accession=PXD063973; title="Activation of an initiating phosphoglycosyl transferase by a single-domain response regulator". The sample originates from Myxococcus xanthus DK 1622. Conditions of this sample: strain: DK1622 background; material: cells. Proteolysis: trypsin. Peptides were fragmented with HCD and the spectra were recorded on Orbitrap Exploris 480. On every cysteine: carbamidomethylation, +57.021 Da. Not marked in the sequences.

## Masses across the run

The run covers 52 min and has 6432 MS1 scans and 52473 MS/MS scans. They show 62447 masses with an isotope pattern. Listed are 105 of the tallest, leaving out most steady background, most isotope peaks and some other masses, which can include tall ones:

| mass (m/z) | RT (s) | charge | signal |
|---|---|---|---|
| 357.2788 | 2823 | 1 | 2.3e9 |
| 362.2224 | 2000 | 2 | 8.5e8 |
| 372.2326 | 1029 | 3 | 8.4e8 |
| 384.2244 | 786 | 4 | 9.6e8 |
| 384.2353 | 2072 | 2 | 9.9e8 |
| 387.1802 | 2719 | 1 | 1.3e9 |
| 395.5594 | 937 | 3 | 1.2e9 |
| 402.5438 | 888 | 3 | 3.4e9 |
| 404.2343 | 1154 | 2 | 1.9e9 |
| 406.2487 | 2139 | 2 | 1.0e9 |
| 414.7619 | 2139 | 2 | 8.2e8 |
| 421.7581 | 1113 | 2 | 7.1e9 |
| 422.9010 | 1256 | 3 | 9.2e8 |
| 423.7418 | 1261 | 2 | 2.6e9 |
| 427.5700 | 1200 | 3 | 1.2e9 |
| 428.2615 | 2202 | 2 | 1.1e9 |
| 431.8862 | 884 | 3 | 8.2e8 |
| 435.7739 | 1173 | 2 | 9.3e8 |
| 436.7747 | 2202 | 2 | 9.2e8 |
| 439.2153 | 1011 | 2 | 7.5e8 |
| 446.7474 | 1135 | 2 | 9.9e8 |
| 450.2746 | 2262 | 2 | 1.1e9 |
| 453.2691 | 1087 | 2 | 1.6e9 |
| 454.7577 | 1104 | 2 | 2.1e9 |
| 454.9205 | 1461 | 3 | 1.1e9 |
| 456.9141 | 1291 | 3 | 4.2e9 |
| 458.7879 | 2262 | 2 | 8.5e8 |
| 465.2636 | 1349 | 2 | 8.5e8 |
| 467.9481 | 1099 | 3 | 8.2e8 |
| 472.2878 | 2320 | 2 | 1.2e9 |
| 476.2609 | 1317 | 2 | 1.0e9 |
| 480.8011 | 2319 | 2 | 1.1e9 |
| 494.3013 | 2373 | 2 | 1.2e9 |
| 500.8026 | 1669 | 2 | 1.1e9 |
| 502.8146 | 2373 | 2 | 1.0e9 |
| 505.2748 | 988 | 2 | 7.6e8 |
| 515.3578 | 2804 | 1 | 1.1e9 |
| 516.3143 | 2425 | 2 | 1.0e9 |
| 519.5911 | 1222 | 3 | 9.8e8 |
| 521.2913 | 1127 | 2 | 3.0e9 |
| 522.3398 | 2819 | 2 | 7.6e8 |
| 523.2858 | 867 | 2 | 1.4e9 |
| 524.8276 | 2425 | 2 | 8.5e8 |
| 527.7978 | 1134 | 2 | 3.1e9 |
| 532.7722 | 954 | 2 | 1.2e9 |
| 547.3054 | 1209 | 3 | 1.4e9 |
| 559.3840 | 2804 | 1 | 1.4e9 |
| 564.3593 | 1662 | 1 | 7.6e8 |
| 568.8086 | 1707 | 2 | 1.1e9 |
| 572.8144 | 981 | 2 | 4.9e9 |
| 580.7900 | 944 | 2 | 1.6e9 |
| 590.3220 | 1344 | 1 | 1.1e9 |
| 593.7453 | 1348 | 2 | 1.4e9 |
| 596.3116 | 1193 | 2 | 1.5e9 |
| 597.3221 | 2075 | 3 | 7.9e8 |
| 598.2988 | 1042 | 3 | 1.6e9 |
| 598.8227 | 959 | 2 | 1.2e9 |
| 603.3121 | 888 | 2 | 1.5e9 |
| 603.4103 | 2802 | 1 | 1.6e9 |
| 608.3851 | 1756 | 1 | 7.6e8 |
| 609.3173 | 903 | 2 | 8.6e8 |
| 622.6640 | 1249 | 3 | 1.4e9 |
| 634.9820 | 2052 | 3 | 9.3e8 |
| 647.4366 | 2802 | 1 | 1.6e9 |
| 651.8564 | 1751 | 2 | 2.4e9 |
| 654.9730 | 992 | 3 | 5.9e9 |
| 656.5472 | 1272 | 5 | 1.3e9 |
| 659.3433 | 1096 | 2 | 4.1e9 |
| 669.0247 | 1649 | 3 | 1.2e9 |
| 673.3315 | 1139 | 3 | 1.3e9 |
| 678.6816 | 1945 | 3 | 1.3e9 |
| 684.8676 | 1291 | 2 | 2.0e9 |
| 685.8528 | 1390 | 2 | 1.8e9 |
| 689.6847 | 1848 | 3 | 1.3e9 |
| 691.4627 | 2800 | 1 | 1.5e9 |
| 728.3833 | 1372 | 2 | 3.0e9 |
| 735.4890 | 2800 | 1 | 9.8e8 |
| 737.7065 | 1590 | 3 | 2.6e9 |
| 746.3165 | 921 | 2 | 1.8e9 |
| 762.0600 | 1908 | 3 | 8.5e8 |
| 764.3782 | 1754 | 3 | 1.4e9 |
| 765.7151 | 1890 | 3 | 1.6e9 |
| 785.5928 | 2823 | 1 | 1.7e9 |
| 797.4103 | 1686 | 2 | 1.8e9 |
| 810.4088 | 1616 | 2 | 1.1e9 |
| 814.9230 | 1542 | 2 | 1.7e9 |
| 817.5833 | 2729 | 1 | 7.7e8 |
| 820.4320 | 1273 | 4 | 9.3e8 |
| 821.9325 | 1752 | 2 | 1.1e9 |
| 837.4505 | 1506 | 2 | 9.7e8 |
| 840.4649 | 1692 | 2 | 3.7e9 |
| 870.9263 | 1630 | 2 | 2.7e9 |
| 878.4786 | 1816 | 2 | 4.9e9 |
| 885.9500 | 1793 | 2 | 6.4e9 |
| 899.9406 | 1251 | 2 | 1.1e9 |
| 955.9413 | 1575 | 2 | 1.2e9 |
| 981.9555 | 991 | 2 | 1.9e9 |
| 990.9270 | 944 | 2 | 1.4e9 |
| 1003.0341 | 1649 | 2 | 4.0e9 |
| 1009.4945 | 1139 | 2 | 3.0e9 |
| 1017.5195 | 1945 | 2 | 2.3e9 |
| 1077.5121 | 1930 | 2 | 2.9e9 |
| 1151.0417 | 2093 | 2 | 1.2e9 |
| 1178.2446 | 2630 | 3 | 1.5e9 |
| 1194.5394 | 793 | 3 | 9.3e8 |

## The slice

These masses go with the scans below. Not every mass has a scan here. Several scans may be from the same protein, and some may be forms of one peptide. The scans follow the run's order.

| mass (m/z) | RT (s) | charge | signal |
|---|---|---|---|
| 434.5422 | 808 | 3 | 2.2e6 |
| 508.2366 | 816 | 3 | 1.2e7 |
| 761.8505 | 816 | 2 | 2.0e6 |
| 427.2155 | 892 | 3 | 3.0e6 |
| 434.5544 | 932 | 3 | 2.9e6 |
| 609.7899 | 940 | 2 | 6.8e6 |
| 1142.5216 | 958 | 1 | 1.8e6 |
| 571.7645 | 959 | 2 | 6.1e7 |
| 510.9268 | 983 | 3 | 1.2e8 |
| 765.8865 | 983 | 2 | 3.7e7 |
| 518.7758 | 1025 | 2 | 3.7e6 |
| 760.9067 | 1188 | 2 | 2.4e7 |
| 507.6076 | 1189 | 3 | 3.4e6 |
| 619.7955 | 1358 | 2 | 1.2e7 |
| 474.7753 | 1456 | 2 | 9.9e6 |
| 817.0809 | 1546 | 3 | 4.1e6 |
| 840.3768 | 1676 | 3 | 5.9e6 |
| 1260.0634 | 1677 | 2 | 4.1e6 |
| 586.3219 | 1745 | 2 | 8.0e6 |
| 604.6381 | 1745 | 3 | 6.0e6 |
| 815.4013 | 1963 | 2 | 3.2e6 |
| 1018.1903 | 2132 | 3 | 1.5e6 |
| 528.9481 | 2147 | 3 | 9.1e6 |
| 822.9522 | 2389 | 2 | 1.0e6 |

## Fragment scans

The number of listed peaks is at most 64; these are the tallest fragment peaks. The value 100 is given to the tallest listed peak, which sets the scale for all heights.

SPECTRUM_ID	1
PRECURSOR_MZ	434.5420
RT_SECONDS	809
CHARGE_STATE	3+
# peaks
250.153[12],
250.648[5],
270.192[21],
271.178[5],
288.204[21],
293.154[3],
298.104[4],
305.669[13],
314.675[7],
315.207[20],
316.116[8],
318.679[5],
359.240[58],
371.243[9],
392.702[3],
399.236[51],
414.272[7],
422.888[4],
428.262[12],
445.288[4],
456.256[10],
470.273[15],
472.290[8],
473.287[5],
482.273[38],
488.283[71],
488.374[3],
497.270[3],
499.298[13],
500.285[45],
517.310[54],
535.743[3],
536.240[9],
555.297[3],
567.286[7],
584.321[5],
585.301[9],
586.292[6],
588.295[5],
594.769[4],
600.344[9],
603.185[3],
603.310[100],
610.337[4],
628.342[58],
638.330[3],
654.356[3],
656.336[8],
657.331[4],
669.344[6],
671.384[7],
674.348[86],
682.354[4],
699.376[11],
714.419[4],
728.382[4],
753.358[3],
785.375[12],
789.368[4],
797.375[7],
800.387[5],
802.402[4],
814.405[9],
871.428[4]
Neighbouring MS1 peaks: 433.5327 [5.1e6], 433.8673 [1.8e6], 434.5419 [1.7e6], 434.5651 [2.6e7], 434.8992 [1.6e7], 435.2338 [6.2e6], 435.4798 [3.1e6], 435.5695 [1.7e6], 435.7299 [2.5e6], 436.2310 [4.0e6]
Candidates:
1) IADMAMNTHAAR: 0.55
Fragment assignments:
y5	555.297
y11^2+	594.769
y6	669.344
y7	800.387
y8	871.428

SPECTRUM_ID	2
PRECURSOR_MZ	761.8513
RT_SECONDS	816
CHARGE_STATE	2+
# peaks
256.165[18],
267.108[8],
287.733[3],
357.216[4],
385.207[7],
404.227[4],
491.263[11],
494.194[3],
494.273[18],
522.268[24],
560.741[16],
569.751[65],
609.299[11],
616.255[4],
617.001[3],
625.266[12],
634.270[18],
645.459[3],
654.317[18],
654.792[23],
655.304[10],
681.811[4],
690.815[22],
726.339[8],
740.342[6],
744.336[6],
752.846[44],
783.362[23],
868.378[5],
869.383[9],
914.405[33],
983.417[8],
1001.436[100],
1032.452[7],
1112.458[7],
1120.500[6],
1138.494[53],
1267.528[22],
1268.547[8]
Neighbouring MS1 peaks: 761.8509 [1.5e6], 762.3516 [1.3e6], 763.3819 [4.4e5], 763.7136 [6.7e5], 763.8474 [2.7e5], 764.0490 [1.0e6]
Candidates:
1) AALEHSMEYSTQR: 0.99
Fragment assignments:
b3	256.165
int(EH)	267.108
a4	357.216
b4	385.207
y3	404.227
y4	491.263
a5	494.273
b5	522.268
y9-H2O^2+	560.741
y9^2+	569.751
b6	609.299
y10-H2O^2+	625.266
y10^2+	634.270
y5	654.317
y11-H2O^2+	681.811
y11^2+	690.815
y12^2+	726.339
b7	740.342
precursor-H2O^2+	752.846
y6	783.362
b8	869.383
y7	914.405
y8-H2O	983.417
y8	1001.436
b9	1032.452
y9-H2O	1120.500
y9	1138.494
y10	1267.528

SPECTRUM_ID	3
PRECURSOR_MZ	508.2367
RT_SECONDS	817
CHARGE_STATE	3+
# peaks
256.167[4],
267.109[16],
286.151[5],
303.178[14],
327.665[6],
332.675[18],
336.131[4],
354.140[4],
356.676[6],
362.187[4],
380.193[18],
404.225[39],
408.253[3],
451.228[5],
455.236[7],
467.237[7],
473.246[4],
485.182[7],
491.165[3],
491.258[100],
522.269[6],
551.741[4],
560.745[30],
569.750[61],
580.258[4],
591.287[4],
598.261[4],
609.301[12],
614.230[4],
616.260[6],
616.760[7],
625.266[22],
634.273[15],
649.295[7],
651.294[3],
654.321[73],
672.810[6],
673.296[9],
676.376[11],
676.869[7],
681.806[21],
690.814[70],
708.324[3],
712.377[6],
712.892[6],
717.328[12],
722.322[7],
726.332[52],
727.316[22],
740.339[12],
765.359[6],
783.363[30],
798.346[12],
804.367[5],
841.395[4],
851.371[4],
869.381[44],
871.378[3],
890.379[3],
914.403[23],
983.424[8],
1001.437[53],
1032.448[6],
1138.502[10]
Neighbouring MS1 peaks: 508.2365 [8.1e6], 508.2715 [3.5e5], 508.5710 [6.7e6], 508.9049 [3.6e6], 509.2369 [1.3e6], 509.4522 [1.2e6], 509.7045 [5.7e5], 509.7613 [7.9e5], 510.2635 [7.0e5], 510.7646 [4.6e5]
Same neutral mass as scan 2, at another charge and at about the same time. The peaks in common include scan 2's y6, y7, y8, y9, y9^2+, y10^2+, y11^2+ and y12^2+.
Candidates:
1) AALEHSMEYSTQR: 0.99
Fragment assignments:
b3	256.167
int(EH)	267.109
y2-NH3	286.151
y2	303.178
y5^2+	327.665
int(EHS-H2O)	336.131
int(EHS)	354.140
int(LEH)	380.193
y3	404.225
int(ALEH)	451.228
y4-H2O	473.246
int(EHSM)	485.182
y4	491.258
b5	522.269
y9-H2O^2+	560.745
y9^2+	569.750
b6-H2O	591.287
b6	609.301
y10-H2O^2+	625.266
y10^2+	634.273
y5	654.321
y11-H2O^2+	681.806
y11^2+	690.814
y12-H2O^2+	717.328
b7-H2O	722.322
y12^2+	726.332
b7	740.339
y6-H2O	765.359
y6	783.363
b8-H2O	851.371
b8	869.381
y7	914.403
y8-H2O	983.424
y8	1001.437
b9	1032.448
y9	1138.502

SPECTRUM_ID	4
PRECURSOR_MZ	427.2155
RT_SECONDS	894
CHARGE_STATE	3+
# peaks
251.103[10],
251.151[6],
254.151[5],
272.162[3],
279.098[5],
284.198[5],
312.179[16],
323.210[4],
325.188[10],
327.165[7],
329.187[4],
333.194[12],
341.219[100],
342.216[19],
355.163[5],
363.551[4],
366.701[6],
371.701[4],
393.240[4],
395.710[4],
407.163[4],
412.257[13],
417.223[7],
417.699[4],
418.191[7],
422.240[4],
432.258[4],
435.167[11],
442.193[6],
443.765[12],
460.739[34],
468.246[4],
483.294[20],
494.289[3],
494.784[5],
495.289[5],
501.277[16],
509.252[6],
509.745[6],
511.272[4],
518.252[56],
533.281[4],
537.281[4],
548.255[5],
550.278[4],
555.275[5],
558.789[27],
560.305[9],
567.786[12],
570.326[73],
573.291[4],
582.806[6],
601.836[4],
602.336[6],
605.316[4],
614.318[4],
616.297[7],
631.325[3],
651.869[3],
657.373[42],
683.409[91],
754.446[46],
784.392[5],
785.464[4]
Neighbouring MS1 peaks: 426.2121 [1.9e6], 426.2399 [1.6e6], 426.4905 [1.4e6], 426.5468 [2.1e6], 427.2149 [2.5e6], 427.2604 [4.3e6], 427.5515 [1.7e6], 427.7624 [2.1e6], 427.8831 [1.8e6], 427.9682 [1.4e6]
Candidates:
1) YDDTKPQVWK: 0.99
Fragment assignments:
a2	251.103
b2	279.098
y5^2+	329.187
y2	333.194
y6^2+	393.240
y3	432.258
y7^2+	443.765
y8^2+	501.277
y9-NH3^2+	550.278
y9^2+	558.789
y5	657.373
y6	785.464
Further peaks fit a co-eluting peptide: VALSAAPPK, 2+, precursor 427.26. Ions: b3 284.198, y3 341.219, y4 412.257, y5 483.294, y6 570.326, y7 683.409, y8 754.446

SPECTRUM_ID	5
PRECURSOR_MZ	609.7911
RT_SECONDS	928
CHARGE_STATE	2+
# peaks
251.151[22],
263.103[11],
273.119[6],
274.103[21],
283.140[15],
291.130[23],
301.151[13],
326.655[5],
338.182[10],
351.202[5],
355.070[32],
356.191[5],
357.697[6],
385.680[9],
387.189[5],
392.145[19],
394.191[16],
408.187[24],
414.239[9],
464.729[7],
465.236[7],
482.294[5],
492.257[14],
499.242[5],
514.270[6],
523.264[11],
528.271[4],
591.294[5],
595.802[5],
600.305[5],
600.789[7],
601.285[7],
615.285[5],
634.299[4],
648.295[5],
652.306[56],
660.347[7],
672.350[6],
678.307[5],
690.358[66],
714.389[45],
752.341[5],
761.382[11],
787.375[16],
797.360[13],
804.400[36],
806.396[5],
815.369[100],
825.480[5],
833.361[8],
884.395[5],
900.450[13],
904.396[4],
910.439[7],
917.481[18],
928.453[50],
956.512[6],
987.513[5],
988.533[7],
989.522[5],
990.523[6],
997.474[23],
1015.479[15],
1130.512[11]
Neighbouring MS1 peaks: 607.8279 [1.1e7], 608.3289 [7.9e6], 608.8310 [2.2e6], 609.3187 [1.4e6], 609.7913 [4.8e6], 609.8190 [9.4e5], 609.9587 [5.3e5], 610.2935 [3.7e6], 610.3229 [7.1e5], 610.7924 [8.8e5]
Candidates:
1) LHSGQEYLSNA: 0.99
Fragment assignments:
b2	251.151
y3-H2O	273.119
y3-NH3	274.103
y3	291.130
b6^2+	326.655
b3	338.182
y4-NH3	387.189
b7^2+	408.187
b8^2+	464.729
b9-H2O^2+	499.242
b5	523.264
precursor-H2O^2+	600.789
precursor-NH3^2+	601.285
b6-H2O	634.299
b6	652.306
y6-H2O	678.307
a7	787.375
b7-H2O	797.360
b7	815.369
b8-H2O	910.439
b8	928.453
b9-H2O	997.474
b9	1015.479

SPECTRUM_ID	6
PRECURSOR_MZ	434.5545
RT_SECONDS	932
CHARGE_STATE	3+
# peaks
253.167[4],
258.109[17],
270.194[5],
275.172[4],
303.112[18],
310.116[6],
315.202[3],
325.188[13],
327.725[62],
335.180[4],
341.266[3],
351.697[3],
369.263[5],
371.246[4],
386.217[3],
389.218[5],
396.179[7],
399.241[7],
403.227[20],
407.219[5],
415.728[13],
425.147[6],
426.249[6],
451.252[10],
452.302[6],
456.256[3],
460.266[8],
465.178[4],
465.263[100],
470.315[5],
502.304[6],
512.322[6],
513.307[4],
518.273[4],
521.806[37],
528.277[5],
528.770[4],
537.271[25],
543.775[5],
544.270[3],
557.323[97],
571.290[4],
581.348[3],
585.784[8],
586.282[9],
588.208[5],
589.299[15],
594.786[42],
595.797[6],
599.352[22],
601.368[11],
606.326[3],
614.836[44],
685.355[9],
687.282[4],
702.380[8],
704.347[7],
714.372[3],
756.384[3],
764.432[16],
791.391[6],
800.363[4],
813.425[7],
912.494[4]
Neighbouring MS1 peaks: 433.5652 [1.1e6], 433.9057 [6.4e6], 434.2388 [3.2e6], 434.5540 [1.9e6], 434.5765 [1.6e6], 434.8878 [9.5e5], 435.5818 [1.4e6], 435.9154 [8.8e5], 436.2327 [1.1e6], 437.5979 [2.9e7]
Candidates:
1) LDGDHYVLNGAK: 0.99
Fragment assignments:
y3	275.172
y4	389.218
y8^2+	451.252
y5	502.304
y10-H2O^2+	528.277
y10^2+	537.271
y11-H2O^2+	585.784
y11-NH3^2+	586.282
y11^2+	594.786
y6	601.368
y7	764.432
b7	800.363

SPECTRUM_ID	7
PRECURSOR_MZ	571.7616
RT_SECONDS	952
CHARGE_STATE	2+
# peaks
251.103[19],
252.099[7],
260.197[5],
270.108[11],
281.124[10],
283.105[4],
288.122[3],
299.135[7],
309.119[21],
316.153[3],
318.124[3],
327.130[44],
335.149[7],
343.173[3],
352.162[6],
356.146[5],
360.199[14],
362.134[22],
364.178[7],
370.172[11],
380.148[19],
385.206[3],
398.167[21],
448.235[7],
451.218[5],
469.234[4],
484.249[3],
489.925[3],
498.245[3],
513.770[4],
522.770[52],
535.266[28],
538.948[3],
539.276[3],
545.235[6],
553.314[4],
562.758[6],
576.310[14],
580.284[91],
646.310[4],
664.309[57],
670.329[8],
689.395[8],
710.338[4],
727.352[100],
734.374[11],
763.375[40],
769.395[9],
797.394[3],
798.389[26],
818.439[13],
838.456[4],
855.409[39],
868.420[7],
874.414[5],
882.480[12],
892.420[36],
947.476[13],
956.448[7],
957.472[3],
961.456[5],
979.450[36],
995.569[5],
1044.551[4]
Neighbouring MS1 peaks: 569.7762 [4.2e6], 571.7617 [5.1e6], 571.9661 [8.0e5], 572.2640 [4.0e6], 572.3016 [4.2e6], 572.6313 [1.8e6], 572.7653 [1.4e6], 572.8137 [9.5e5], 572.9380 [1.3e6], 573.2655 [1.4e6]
Candidates:
1) YSEVESLCR: 0.99
Fragment assignments:
b2	251.103
int(SEV)	316.153
y2-NH3	318.124
y2	335.149
b3-H2O	362.134
b3	380.148
y3	448.235
y4	535.266
precursor-H2O^2+	562.758
y5	664.309
y6	763.375
y7-H2O	874.414
y7	892.420
y8	979.450

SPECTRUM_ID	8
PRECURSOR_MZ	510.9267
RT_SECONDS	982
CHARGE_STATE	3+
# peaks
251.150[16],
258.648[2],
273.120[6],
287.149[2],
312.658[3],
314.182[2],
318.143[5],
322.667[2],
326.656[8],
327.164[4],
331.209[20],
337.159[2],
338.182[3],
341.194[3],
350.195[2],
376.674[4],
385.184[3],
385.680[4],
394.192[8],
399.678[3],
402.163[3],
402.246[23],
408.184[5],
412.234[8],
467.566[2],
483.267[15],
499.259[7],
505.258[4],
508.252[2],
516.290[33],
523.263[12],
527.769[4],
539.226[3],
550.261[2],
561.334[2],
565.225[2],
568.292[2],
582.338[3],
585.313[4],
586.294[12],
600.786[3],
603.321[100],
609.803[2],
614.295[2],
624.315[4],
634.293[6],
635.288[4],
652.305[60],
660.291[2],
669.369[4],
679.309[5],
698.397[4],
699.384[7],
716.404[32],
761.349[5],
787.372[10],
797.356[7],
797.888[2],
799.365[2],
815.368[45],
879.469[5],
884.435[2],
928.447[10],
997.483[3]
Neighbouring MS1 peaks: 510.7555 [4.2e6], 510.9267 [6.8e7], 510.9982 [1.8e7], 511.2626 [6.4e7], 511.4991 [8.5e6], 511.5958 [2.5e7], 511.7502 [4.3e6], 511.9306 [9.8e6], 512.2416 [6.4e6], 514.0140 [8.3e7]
Against scan 5, this peptide measures about 312.19 Da heavier. Recurring here: that scan's b2, b3, b5, b6, b6^2+, b7, b7^2+ and b8. Moved by the same mass: that scan's y3 to 603.321 (y6 here).
Candidates:
1) LHSGQEYLSNAVGR: 0.98
Fragment assignments:
b2	251.150
y5^2+	258.648
int(SGQ)	273.120
y3-NH3	314.182
b6-NH3^2+	318.143
b6^2+	326.656
y3	331.209
b3	338.182
y7-NH3^2+	350.195
b7-NH3^2+	399.678
int(SGQE)	402.163
y4	402.246
b7^2+	408.184
y5-NH3	499.259
y5	516.290
b5	523.263
y6-H2O	585.313
y6-NH3	586.294
b11^2+	600.786
y6	603.321
b6-H2O	634.293
b6	652.305
y7-H2O	698.397
y7-NH3	699.384
y7	716.404
a7	787.372
b7-H2O	797.356
b7	815.368
y8	879.469
b8	928.447
b9-H2O	997.483
Further peaks fit a co-eluting peptide: EVSNQDIHSFSQSVAAGHK, 4+, precursor 511.00. Ions: y3 341.194, y4 412.234, y5 483.267, y6 582.338, y7 669.369

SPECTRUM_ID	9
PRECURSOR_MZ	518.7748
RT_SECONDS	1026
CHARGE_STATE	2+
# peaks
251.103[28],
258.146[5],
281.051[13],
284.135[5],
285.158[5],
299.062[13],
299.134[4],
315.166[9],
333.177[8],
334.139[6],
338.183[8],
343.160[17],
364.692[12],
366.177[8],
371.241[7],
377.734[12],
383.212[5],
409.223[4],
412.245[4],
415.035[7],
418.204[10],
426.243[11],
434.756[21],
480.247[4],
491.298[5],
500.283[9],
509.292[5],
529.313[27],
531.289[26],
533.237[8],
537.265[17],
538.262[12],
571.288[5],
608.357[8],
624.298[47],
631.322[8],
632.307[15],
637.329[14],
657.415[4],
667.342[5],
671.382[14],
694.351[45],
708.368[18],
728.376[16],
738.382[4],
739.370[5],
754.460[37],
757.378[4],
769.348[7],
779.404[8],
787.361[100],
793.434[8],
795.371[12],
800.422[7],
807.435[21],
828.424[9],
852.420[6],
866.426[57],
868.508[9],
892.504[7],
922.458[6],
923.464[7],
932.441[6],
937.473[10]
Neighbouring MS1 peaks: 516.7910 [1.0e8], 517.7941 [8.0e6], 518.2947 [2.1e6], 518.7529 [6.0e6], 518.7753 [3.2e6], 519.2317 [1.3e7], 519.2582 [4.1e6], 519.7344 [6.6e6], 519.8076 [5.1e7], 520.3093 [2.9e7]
Candidates:
1) VASAAVESFR: 0.90
Fragment assignments:
b3	258.146
y3	409.223
y4	538.262
y5	637.329
y6	708.368
y7	779.404
y9	937.473

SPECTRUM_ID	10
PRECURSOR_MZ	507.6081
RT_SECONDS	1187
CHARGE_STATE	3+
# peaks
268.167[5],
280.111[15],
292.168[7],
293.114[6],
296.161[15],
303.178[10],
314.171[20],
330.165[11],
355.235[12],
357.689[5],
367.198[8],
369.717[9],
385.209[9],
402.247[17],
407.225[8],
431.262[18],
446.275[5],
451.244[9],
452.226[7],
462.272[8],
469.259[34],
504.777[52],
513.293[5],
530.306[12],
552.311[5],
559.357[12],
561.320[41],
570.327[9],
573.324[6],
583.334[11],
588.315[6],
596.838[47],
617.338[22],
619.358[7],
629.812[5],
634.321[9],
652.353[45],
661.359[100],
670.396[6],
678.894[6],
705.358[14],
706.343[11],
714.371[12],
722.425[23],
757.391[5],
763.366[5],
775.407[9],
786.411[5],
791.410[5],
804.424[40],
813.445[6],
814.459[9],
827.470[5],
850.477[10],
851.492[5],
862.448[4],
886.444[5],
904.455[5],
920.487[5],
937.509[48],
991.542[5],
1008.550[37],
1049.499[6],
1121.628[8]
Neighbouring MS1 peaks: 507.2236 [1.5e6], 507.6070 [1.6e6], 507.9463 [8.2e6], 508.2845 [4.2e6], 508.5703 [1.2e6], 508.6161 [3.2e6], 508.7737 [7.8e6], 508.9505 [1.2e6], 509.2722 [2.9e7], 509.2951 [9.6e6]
Candidates:
1) LIQVYEGTSQVQR: 0.90
Fragment assignments:
y2	303.178
b3	355.235
y3	402.247
y4	530.306
y5	617.338
y7-H2O	757.391
y7	775.407
b7-NH3	786.411
y8-H2O	886.444
y8	904.455
y9-H2O	1049.499

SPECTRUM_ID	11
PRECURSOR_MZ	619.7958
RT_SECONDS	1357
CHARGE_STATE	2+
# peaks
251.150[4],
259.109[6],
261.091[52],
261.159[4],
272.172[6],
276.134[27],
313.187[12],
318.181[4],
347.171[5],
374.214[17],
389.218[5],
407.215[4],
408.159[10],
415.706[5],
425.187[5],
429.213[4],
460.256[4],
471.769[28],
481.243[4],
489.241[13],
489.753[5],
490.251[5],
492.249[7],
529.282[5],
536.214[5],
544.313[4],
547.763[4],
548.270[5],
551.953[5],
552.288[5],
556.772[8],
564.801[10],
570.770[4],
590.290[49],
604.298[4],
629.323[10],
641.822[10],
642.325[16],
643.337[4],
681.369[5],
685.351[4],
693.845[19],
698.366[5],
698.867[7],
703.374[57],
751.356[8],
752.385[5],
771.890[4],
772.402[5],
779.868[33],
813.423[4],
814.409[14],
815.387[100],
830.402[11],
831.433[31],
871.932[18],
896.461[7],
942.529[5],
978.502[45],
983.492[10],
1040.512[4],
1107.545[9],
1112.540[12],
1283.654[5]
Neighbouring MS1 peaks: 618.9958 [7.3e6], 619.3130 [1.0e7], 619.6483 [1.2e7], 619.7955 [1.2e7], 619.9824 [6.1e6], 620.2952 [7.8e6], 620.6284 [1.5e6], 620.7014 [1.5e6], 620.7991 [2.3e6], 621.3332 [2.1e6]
Candidates:
1) MEFQLTDAQR: 0.99
Fragment assignments:
b2	261.091
y3	374.214
int(FQL)	389.218
y7-H2O^2+	407.215
b3	408.159
y8-NH3^2+	481.243
y4	489.241
y8^2+	489.753
y8^2+ M+1	490.251
b4	536.214
y5	590.290
y6	703.374
y7-H2O	813.423
y7-NH3	814.409
y7	831.433
y8	978.502
y9	1107.545
Further peaks fit a co-eluting peptide: IAQFLGIESGSAHAASAPK, 3+, precursor 619.00. Ions: b3 313.187, b4 460.256, y6 544.313, y7 681.369, y10 896.461, y11 983.492, y12 1112.540

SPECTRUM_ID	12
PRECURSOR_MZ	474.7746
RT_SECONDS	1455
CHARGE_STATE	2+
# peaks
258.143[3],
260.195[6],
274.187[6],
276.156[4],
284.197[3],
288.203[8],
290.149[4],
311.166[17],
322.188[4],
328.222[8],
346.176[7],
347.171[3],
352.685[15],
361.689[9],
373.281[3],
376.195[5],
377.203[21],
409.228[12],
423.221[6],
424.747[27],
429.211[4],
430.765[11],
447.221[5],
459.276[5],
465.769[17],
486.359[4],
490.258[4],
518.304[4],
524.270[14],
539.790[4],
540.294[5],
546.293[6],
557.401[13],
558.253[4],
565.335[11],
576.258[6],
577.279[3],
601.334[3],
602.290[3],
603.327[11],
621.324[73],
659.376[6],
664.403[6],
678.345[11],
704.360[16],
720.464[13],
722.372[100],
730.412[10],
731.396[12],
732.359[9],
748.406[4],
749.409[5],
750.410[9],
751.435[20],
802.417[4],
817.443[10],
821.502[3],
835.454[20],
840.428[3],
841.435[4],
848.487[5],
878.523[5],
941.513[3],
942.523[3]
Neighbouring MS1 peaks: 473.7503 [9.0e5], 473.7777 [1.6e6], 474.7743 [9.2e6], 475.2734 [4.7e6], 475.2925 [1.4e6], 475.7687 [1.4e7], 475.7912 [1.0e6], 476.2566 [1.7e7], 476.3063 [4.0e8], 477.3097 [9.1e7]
Candidates:
1) LLTPFTEK: 0.99
Fragment assignments:
y2-H2O	258.143
y2	276.156
y5^2+	311.166
b3	328.222
int(TPF)	346.176
y6-H2O^2+	352.685
y6^2+	361.689
y3	377.203
y7-H2O^2+	409.228
int(TPFT)	447.221
precursor-H2O^2+	465.769
y4	524.270
y5	621.324
y6-H2O	704.360
y6	722.372
y7-H2O	817.443
y7	835.454

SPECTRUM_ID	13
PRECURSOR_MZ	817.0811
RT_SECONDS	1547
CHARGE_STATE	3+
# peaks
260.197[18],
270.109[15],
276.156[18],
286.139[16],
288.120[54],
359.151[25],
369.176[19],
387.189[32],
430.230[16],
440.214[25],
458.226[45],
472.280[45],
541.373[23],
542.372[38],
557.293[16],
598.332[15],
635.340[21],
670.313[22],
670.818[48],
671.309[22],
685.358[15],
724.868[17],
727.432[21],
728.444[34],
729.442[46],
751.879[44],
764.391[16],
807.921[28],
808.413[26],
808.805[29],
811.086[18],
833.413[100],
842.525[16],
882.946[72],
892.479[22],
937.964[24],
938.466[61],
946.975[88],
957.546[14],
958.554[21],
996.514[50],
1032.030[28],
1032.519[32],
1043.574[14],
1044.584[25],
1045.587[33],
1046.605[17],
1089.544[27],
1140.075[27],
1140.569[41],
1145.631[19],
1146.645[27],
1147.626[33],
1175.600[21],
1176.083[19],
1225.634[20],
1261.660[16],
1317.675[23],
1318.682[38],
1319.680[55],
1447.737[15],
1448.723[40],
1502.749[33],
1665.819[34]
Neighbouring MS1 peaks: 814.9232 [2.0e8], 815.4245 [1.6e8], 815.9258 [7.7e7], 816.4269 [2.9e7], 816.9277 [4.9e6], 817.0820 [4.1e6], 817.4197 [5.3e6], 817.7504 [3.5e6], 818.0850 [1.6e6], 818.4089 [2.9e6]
Candidates:
1) VATDAVQVYGGYGYIKEYPVEK: 0.99
Fragment assignments:
int(ATD-H2O)	270.109
y2	276.156
int(DAV)	286.139
int(ATD)	288.120
b4-H2O	369.176
b4	387.189
a5	430.230
b5-H2O	440.214
b5	458.226
y4	472.280
b6	557.293
y5	635.340
b7	685.358
y13^2+	751.879
y6	764.391
precursor-H2O^3+	811.086
y14^2+	833.413
y15^2+	882.946
y7	892.479
y16-H2O^2+	937.964
y16-NH3^2+	938.466
y16^2+	946.975
y17^2+	996.514
y18^2+	1032.030
y19^2+	1089.544
y20^2+	1140.075
y20^2+ M+1	1140.569
y21^2+	1175.600
y10	1225.634
y13	1502.749
y14	1665.819

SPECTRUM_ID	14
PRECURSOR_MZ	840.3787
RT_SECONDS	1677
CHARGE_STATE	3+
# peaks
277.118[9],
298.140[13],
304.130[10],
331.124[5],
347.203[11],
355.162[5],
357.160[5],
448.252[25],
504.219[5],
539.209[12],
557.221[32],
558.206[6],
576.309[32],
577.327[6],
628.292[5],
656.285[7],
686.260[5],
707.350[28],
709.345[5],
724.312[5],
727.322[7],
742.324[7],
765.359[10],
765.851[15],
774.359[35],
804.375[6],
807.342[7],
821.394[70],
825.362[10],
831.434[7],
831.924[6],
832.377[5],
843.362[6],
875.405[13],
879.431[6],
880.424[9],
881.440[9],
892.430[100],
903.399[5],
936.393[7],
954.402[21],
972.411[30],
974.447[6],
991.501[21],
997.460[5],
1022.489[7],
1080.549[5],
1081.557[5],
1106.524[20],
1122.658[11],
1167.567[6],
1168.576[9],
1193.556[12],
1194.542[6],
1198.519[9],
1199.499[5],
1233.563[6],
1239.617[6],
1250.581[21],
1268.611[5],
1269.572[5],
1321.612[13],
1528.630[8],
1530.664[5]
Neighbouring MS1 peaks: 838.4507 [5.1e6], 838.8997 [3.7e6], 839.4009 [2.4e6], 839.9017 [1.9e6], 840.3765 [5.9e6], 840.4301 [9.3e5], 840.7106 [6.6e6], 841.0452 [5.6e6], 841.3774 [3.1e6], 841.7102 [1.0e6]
Candidates:
1) FSSFCLTEPEAGSDVANMQTTAR: 0.99
Fragment assignments:
int(PEA)	298.140
b3-H2O	304.130
int(AGSD)	331.124
y3	347.203
int(PEAG)	355.162
y4	448.252
int(PEAGSD)	557.221
y5	576.309
y6	707.350
b6-H2O	724.312
b6	742.324
y15-H2O^2+	765.359
y15-NH3^2+	765.851
y15^2+	774.359
y7-NH3	804.375
y7	821.394
b7-H2O	825.362
b7	843.362
y8-NH3	875.405
y8	892.430
b8-H2O	954.402
b8	972.411
y9	991.501
y10	1106.524
y11	1193.556
b10	1198.519
y12-NH3	1233.563
y12	1250.581
y13	1321.612
b14	1528.630

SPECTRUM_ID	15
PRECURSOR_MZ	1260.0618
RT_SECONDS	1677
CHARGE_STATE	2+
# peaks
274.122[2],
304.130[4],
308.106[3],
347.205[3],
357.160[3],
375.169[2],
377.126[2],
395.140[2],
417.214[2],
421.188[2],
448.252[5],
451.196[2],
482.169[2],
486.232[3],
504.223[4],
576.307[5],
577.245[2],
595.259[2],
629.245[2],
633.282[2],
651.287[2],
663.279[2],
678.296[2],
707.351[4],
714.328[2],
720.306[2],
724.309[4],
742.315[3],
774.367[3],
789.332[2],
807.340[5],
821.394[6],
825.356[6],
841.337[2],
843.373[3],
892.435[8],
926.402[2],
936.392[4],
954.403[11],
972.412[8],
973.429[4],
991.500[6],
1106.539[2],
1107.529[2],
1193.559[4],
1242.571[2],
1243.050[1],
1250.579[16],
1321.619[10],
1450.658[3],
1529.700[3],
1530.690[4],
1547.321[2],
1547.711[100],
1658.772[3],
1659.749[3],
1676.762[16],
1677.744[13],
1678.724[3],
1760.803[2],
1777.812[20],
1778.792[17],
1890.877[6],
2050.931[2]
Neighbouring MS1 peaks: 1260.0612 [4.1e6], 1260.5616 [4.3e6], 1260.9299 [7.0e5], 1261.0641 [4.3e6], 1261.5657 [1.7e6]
The same neutral mass as scan 14, at another charge and at about the same time. Shared peaks include scan 14's y7, y8, y9, y10, y11, y12, y13 and y15^2+.
Candidates:
1) FSSFCLTEPEAGSDVANMQTTAR: 0.99
Fragment assignments:
int(CL)	274.122
b3-H2O	304.130
int(FC)	308.106
y3	347.205
int(CLT-H2O)	357.160
int(CLT)	375.169
int(SFC-H2O)	377.126
int(SFC)	395.140
int(FCL)	421.188
y4	448.252
b4-H2O	451.196
int(SSFC)	482.169
y5	576.307
b5	629.245
y6	707.351
a6	714.328
b6-H2O	724.309
b6	742.315
y15^2+	774.367
y7	821.394
b7-H2O	825.356
b7	843.373
y8	892.435
b8-H2O	954.403
b8	972.412
y9	991.500
y10	1106.539
y11	1193.559
y12	1250.579
y13	1321.619
y14	1450.658
y15-H2O	1529.700
y15-NH3	1530.690
y15	1547.711
y16-H2O	1658.772
y16-NH3	1659.749
y16	1676.762
y17-NH3	1760.803
y17	1777.812
y18	1890.877
y19	2050.931

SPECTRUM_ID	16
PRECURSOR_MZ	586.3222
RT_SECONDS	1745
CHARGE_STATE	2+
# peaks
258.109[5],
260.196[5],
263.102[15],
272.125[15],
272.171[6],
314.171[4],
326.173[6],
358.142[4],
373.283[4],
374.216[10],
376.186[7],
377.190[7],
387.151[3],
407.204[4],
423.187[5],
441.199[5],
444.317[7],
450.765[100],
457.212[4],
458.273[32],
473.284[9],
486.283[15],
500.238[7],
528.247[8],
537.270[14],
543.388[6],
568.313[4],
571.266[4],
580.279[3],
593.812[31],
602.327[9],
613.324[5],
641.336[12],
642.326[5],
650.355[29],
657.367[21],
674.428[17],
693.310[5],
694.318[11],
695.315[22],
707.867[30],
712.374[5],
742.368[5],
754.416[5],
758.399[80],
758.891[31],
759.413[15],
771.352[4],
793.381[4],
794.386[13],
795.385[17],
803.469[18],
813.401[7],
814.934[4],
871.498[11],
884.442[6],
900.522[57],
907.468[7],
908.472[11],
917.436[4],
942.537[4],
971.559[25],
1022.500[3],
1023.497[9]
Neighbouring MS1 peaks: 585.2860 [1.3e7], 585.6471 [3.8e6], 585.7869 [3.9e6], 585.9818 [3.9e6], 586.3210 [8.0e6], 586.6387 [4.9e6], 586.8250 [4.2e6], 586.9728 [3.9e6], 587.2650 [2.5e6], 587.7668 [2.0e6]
Candidates:
1) AEAPEMVALLK: 0.99
Fragment assignments:
y2	260.196
b3	272.125
int(PEM)	358.142
y3	373.283
y4	444.317
y8^2+	450.765
int(PEMV)	457.212
y9^2+	486.283
int(PEMVA)	528.247
y5	543.388
int(PEMVAL)	641.336
y6	674.428
y7	803.469
y8	900.522
y9	971.559
Further peaks fit a co-eluting peptide: IEAGEIEAALTAQPSVR, 3+, precursor 585.65. Ions: b3 314.171, y4 458.273, b5 500.238, y6 657.367, b8 813.401, y8 871.498, y9 942.537

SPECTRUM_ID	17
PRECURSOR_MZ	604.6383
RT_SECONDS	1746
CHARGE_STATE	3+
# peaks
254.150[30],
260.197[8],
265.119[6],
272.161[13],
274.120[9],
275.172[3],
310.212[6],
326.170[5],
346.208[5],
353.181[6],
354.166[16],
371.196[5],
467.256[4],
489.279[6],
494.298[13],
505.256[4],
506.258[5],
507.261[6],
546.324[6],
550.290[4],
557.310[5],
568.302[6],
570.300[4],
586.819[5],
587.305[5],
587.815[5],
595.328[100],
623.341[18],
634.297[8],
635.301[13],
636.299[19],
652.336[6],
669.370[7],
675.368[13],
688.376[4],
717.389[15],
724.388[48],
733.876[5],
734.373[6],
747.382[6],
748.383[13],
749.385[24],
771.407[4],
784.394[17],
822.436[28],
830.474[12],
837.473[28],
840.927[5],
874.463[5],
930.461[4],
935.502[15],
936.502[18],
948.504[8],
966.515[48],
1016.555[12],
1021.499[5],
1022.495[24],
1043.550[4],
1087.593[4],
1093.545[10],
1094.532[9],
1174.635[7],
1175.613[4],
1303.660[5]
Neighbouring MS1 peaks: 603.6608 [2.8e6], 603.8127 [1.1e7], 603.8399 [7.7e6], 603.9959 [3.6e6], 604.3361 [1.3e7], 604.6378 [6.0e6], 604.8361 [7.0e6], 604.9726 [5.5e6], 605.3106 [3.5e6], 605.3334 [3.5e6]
Candidates:
1) MLTYESAWLLDEGKR: 0.90
Fragment assignments:
y4	489.279
y10^2+	587.815
y11^2+	652.336
y6	717.389
y12^2+	733.876
y12^2+ M+1	734.373
y13^2+	784.394
y7	830.474
y14^2+	840.927
y8	1016.555
y9	1087.593
y10	1174.635
y11	1303.660
Further peaks fit a co-eluting peptide: GTLLFESIAQK, 2+, precursor 603.84. Ions: b3 272.161, y2 275.172, y3 346.208, y5 546.324, y6 675.368, b7 748.383, y7 822.436

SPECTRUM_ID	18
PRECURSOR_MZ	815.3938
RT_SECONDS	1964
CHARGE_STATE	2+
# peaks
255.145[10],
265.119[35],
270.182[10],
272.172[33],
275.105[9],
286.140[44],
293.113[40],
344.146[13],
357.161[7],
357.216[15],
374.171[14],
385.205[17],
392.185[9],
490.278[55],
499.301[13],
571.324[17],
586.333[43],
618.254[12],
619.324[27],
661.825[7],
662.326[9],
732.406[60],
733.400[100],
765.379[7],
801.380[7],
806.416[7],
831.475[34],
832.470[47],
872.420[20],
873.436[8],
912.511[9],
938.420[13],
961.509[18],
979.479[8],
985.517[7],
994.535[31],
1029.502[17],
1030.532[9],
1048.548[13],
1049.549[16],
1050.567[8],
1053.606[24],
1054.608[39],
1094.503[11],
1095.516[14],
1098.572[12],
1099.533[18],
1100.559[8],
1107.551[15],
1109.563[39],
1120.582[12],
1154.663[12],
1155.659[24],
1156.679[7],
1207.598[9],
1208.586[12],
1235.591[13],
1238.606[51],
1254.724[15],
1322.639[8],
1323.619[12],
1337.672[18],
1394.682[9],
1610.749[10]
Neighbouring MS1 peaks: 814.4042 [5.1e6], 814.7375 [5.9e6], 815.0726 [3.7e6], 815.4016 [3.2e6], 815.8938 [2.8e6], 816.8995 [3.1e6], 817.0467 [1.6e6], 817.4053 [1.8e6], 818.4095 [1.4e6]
Candidates:
1) EYVEDYVLEPFAR: 0.99
Fragment assignments:
a2	265.119
b2-H2O	275.105
b2	293.113
int(VED)	344.146
b3-H2O	374.171
b3	392.185
y4	490.278
y5	619.324
y6	732.406
y7	831.475
y8	994.535
y9	1109.563
y10	1238.606
y11	1337.672
Further peaks fit a co-eluting peptide: DLGVVQDHETLDASEVFSNLPR, 3+, precursor 814.40. Ions: y2 272.172, b3 286.140, y4 499.301, y5 586.333, y6 733.400, y7 832.470, y8 961.509, y9 1048.548, b11 1207.598

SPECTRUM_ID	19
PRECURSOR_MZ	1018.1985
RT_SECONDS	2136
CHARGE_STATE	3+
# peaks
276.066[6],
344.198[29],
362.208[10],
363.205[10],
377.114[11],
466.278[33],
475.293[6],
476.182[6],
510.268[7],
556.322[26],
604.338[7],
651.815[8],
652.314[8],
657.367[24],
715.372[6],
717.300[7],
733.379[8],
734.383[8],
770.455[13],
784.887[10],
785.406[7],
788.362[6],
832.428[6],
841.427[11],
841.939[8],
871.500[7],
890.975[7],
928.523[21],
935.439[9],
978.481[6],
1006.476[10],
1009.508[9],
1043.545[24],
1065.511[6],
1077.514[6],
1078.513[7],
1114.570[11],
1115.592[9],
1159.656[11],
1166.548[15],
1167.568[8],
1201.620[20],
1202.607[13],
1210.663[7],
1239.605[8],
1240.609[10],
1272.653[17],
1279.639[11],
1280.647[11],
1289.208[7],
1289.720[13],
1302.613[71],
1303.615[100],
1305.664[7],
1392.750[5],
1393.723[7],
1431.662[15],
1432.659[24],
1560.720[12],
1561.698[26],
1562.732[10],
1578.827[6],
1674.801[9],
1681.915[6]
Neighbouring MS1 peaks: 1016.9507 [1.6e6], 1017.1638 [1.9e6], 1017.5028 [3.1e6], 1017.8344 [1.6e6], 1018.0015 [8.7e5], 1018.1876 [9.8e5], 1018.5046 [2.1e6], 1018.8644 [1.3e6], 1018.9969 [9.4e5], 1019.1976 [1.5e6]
Candidates:
1) CDTVGTTPEGRPLLALVASADGTLTPAAAAR: 0.99
Fragment assignments:
b2	276.066
b3	377.114
b4	476.182
y6	556.322
y7	657.367
y8	770.455
b15^2+	784.887
b16-H2O^2+	832.428
b16^2+	841.427
y9	871.500
b17^2+	890.975
y10	928.523
y11	1043.545
y24^2+	1159.656
y13	1201.620
b25-NH3^2+	1240.609
y14	1272.653
y27^2+	1289.208
y27^2+ M+1	1289.720
Further peaks fit a co-eluting peptide: FTLLEEPQAAFYDYTAR, 2+, precursor 1017.99. Ions: b3 362.208, b4 475.293, y4 510.268, b5 604.338, b6 733.379, y6 788.362, y11 1302.613, y12 1431.662

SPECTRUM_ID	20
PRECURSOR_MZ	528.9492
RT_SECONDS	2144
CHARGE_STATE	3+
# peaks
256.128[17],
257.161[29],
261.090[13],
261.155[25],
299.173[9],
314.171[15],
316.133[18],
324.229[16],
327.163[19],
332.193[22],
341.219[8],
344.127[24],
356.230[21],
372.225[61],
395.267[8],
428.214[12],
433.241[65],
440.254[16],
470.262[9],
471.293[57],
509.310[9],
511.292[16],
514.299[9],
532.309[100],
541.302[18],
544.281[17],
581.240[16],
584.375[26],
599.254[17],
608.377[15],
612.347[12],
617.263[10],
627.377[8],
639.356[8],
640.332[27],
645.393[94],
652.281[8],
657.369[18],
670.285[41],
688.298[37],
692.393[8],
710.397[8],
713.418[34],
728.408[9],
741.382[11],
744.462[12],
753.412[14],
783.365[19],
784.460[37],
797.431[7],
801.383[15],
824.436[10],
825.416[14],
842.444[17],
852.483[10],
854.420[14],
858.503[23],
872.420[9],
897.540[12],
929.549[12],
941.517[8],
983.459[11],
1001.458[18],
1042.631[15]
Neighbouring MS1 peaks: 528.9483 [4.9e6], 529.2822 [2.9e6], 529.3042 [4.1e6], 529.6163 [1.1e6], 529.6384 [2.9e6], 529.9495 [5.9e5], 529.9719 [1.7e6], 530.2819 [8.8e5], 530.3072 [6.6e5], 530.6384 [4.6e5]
Candidates: none found
Several fragments fit a peptide of similar m/z: TTMPILANVLVTANK, 3+, precursor 529.30. Ions: y2 261.155, y3 332.193, y4 433.241, y5 532.309, b5 544.281, y6 645.393, y7 744.462, b8 842.444, y8 858.503, b9 941.517, y10 1042.631

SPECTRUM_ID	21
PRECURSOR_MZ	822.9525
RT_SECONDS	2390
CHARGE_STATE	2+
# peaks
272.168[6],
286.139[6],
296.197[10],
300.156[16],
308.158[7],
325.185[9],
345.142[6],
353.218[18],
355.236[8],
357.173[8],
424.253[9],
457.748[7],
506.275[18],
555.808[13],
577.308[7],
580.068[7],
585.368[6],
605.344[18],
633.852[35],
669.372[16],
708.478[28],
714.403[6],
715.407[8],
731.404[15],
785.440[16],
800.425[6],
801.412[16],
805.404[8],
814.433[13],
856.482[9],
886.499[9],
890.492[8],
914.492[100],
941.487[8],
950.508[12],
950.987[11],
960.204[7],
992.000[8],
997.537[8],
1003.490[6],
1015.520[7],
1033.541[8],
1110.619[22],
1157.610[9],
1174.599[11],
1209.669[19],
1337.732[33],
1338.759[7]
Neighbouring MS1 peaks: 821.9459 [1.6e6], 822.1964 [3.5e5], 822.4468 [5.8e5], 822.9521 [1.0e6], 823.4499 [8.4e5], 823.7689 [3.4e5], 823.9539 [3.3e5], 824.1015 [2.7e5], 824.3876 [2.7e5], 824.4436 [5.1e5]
Candidates:
1) RDTVDTLLPVVGAFAA: 0.90
Fragment assignments:
int(PVV)	296.197
y3	308.158
int(PVVG)	353.218
int(PVVGA)	424.253
b8^2+	457.748
b9^2+	506.275
b10^2+	555.808
b11^2+	605.344
b12^2+	633.852
b13^2+	669.372
y8	731.404
b7	801.412
precursor-NH3^2+	814.433
a8	886.499
b8	914.492
b10	1110.619
b11	1209.669
b13	1337.732

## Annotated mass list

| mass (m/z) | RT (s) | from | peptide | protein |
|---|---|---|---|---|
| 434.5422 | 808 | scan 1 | IADMAMNTHAAR (uncertain) | Acyl-CoA dehydrogenase (Q1CZW5), if the peptide is right |
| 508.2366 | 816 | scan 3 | AALEHSMEYSTQR | Acyl-CoA dehydrogenase (Q1CZW5) |
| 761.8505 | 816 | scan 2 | AALEHSMEYSTQR | Acyl-CoA dehydrogenase (Q1CZW5) |
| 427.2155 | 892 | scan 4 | YDDTKPQVWK | Peptidase, M14 family (Q1DDP8) |
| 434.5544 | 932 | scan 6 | LDGDHYVLNGAK | Acyl-CoA dehydrogenase (Q1CZW5) |
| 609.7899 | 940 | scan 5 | LHSGQEYLSNA | YtxH domain-containing protein (Q1D8T6) |
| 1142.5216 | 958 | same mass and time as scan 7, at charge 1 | YSEVESLCR | Peptidase, M14 family (Q1DDP8) |
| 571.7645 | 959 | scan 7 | YSEVESLCR | Peptidase, M14 family (Q1DDP8) |
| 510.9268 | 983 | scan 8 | LHSGQEYLSNAVGR | YtxH domain-containing protein (Q1D8T6) |
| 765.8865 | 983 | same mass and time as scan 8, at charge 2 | LHSGQEYLSNAVGR | YtxH domain-containing protein (Q1D8T6) |
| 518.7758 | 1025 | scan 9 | VASAAVESFR | Peptidase, M14 family (Q1DDP8) |
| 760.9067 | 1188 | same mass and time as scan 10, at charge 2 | LIQVYEGTSQVQR | Acyl-CoA dehydrogenase (Q1CZW5) |
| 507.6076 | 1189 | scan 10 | LIQVYEGTSQVQR | Acyl-CoA dehydrogenase (Q1CZW5) |
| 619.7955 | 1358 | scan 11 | MEFQLTDAQR | Acyl-CoA dehydrogenase (Q1CZW5) |
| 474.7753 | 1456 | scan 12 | LLTPFTEK | Acyl-CoA dehydrogenase (Q1CZW5) |
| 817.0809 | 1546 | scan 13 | VATDAVQVYGGYGYIKEYPVEK | Acyl-CoA dehydrogenase (Q1CZW5) |
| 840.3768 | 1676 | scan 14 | FSSFCLTEPEAGSDVANMQTTAR | Acyl-CoA dehydrogenase (Q1CZW5) |
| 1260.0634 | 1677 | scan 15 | FSSFCLTEPEAGSDVANMQTTAR | Acyl-CoA dehydrogenase (Q1CZW5) |
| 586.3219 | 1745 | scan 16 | AEAPEMVALLK | Peptidase, M14 family (Q1DDP8) |
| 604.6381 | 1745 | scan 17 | MLTYESAWLLDEGKR | Acyl-CoA dehydrogenase (Q1CZW5) |
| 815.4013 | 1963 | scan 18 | EYVEDYVLEPFAR | Peptidase, M14 family (Q1DDP8) |
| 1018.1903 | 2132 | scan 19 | CDTVGTTPEGRPLLALVASADGTLTPAAAAR | Peptidase, M14 family (Q1DDP8) |
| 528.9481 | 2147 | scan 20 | unlabelled | - |
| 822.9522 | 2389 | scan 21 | RDTVDTLLPVVGAFAA | YtxH domain-containing protein (Q1D8T6) |

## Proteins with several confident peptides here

- Scans 2, 3, 6, 10, 11, 12, 13, 14, 15 and 17: 8 peptides of Acyl-CoA dehydrogenase (MXAN_5921, Q1CZW5). These scans cover residues 18-27, 126-133, 136-170, 272-284, 313-327, 346-367 and 374-386 of its 395 residues. Scan 1 may belong here too.
- Scans 4, 7, 9, 16, 18 and 19: 6 peptides of Peptidase, M14 family (MXAN_0964, Q1DDP8). These scans cover residues 33-41, 53-83, 174-184, 373-382, 430-439 and 512-524 of its 591 residues.
- Scans 5, 8 and 21: 3 peptides of YtxH domain-containing protein (MXAN_2720, Q1D8T6). These scans cover residues 25-40 and 68-81 of its 99 residues.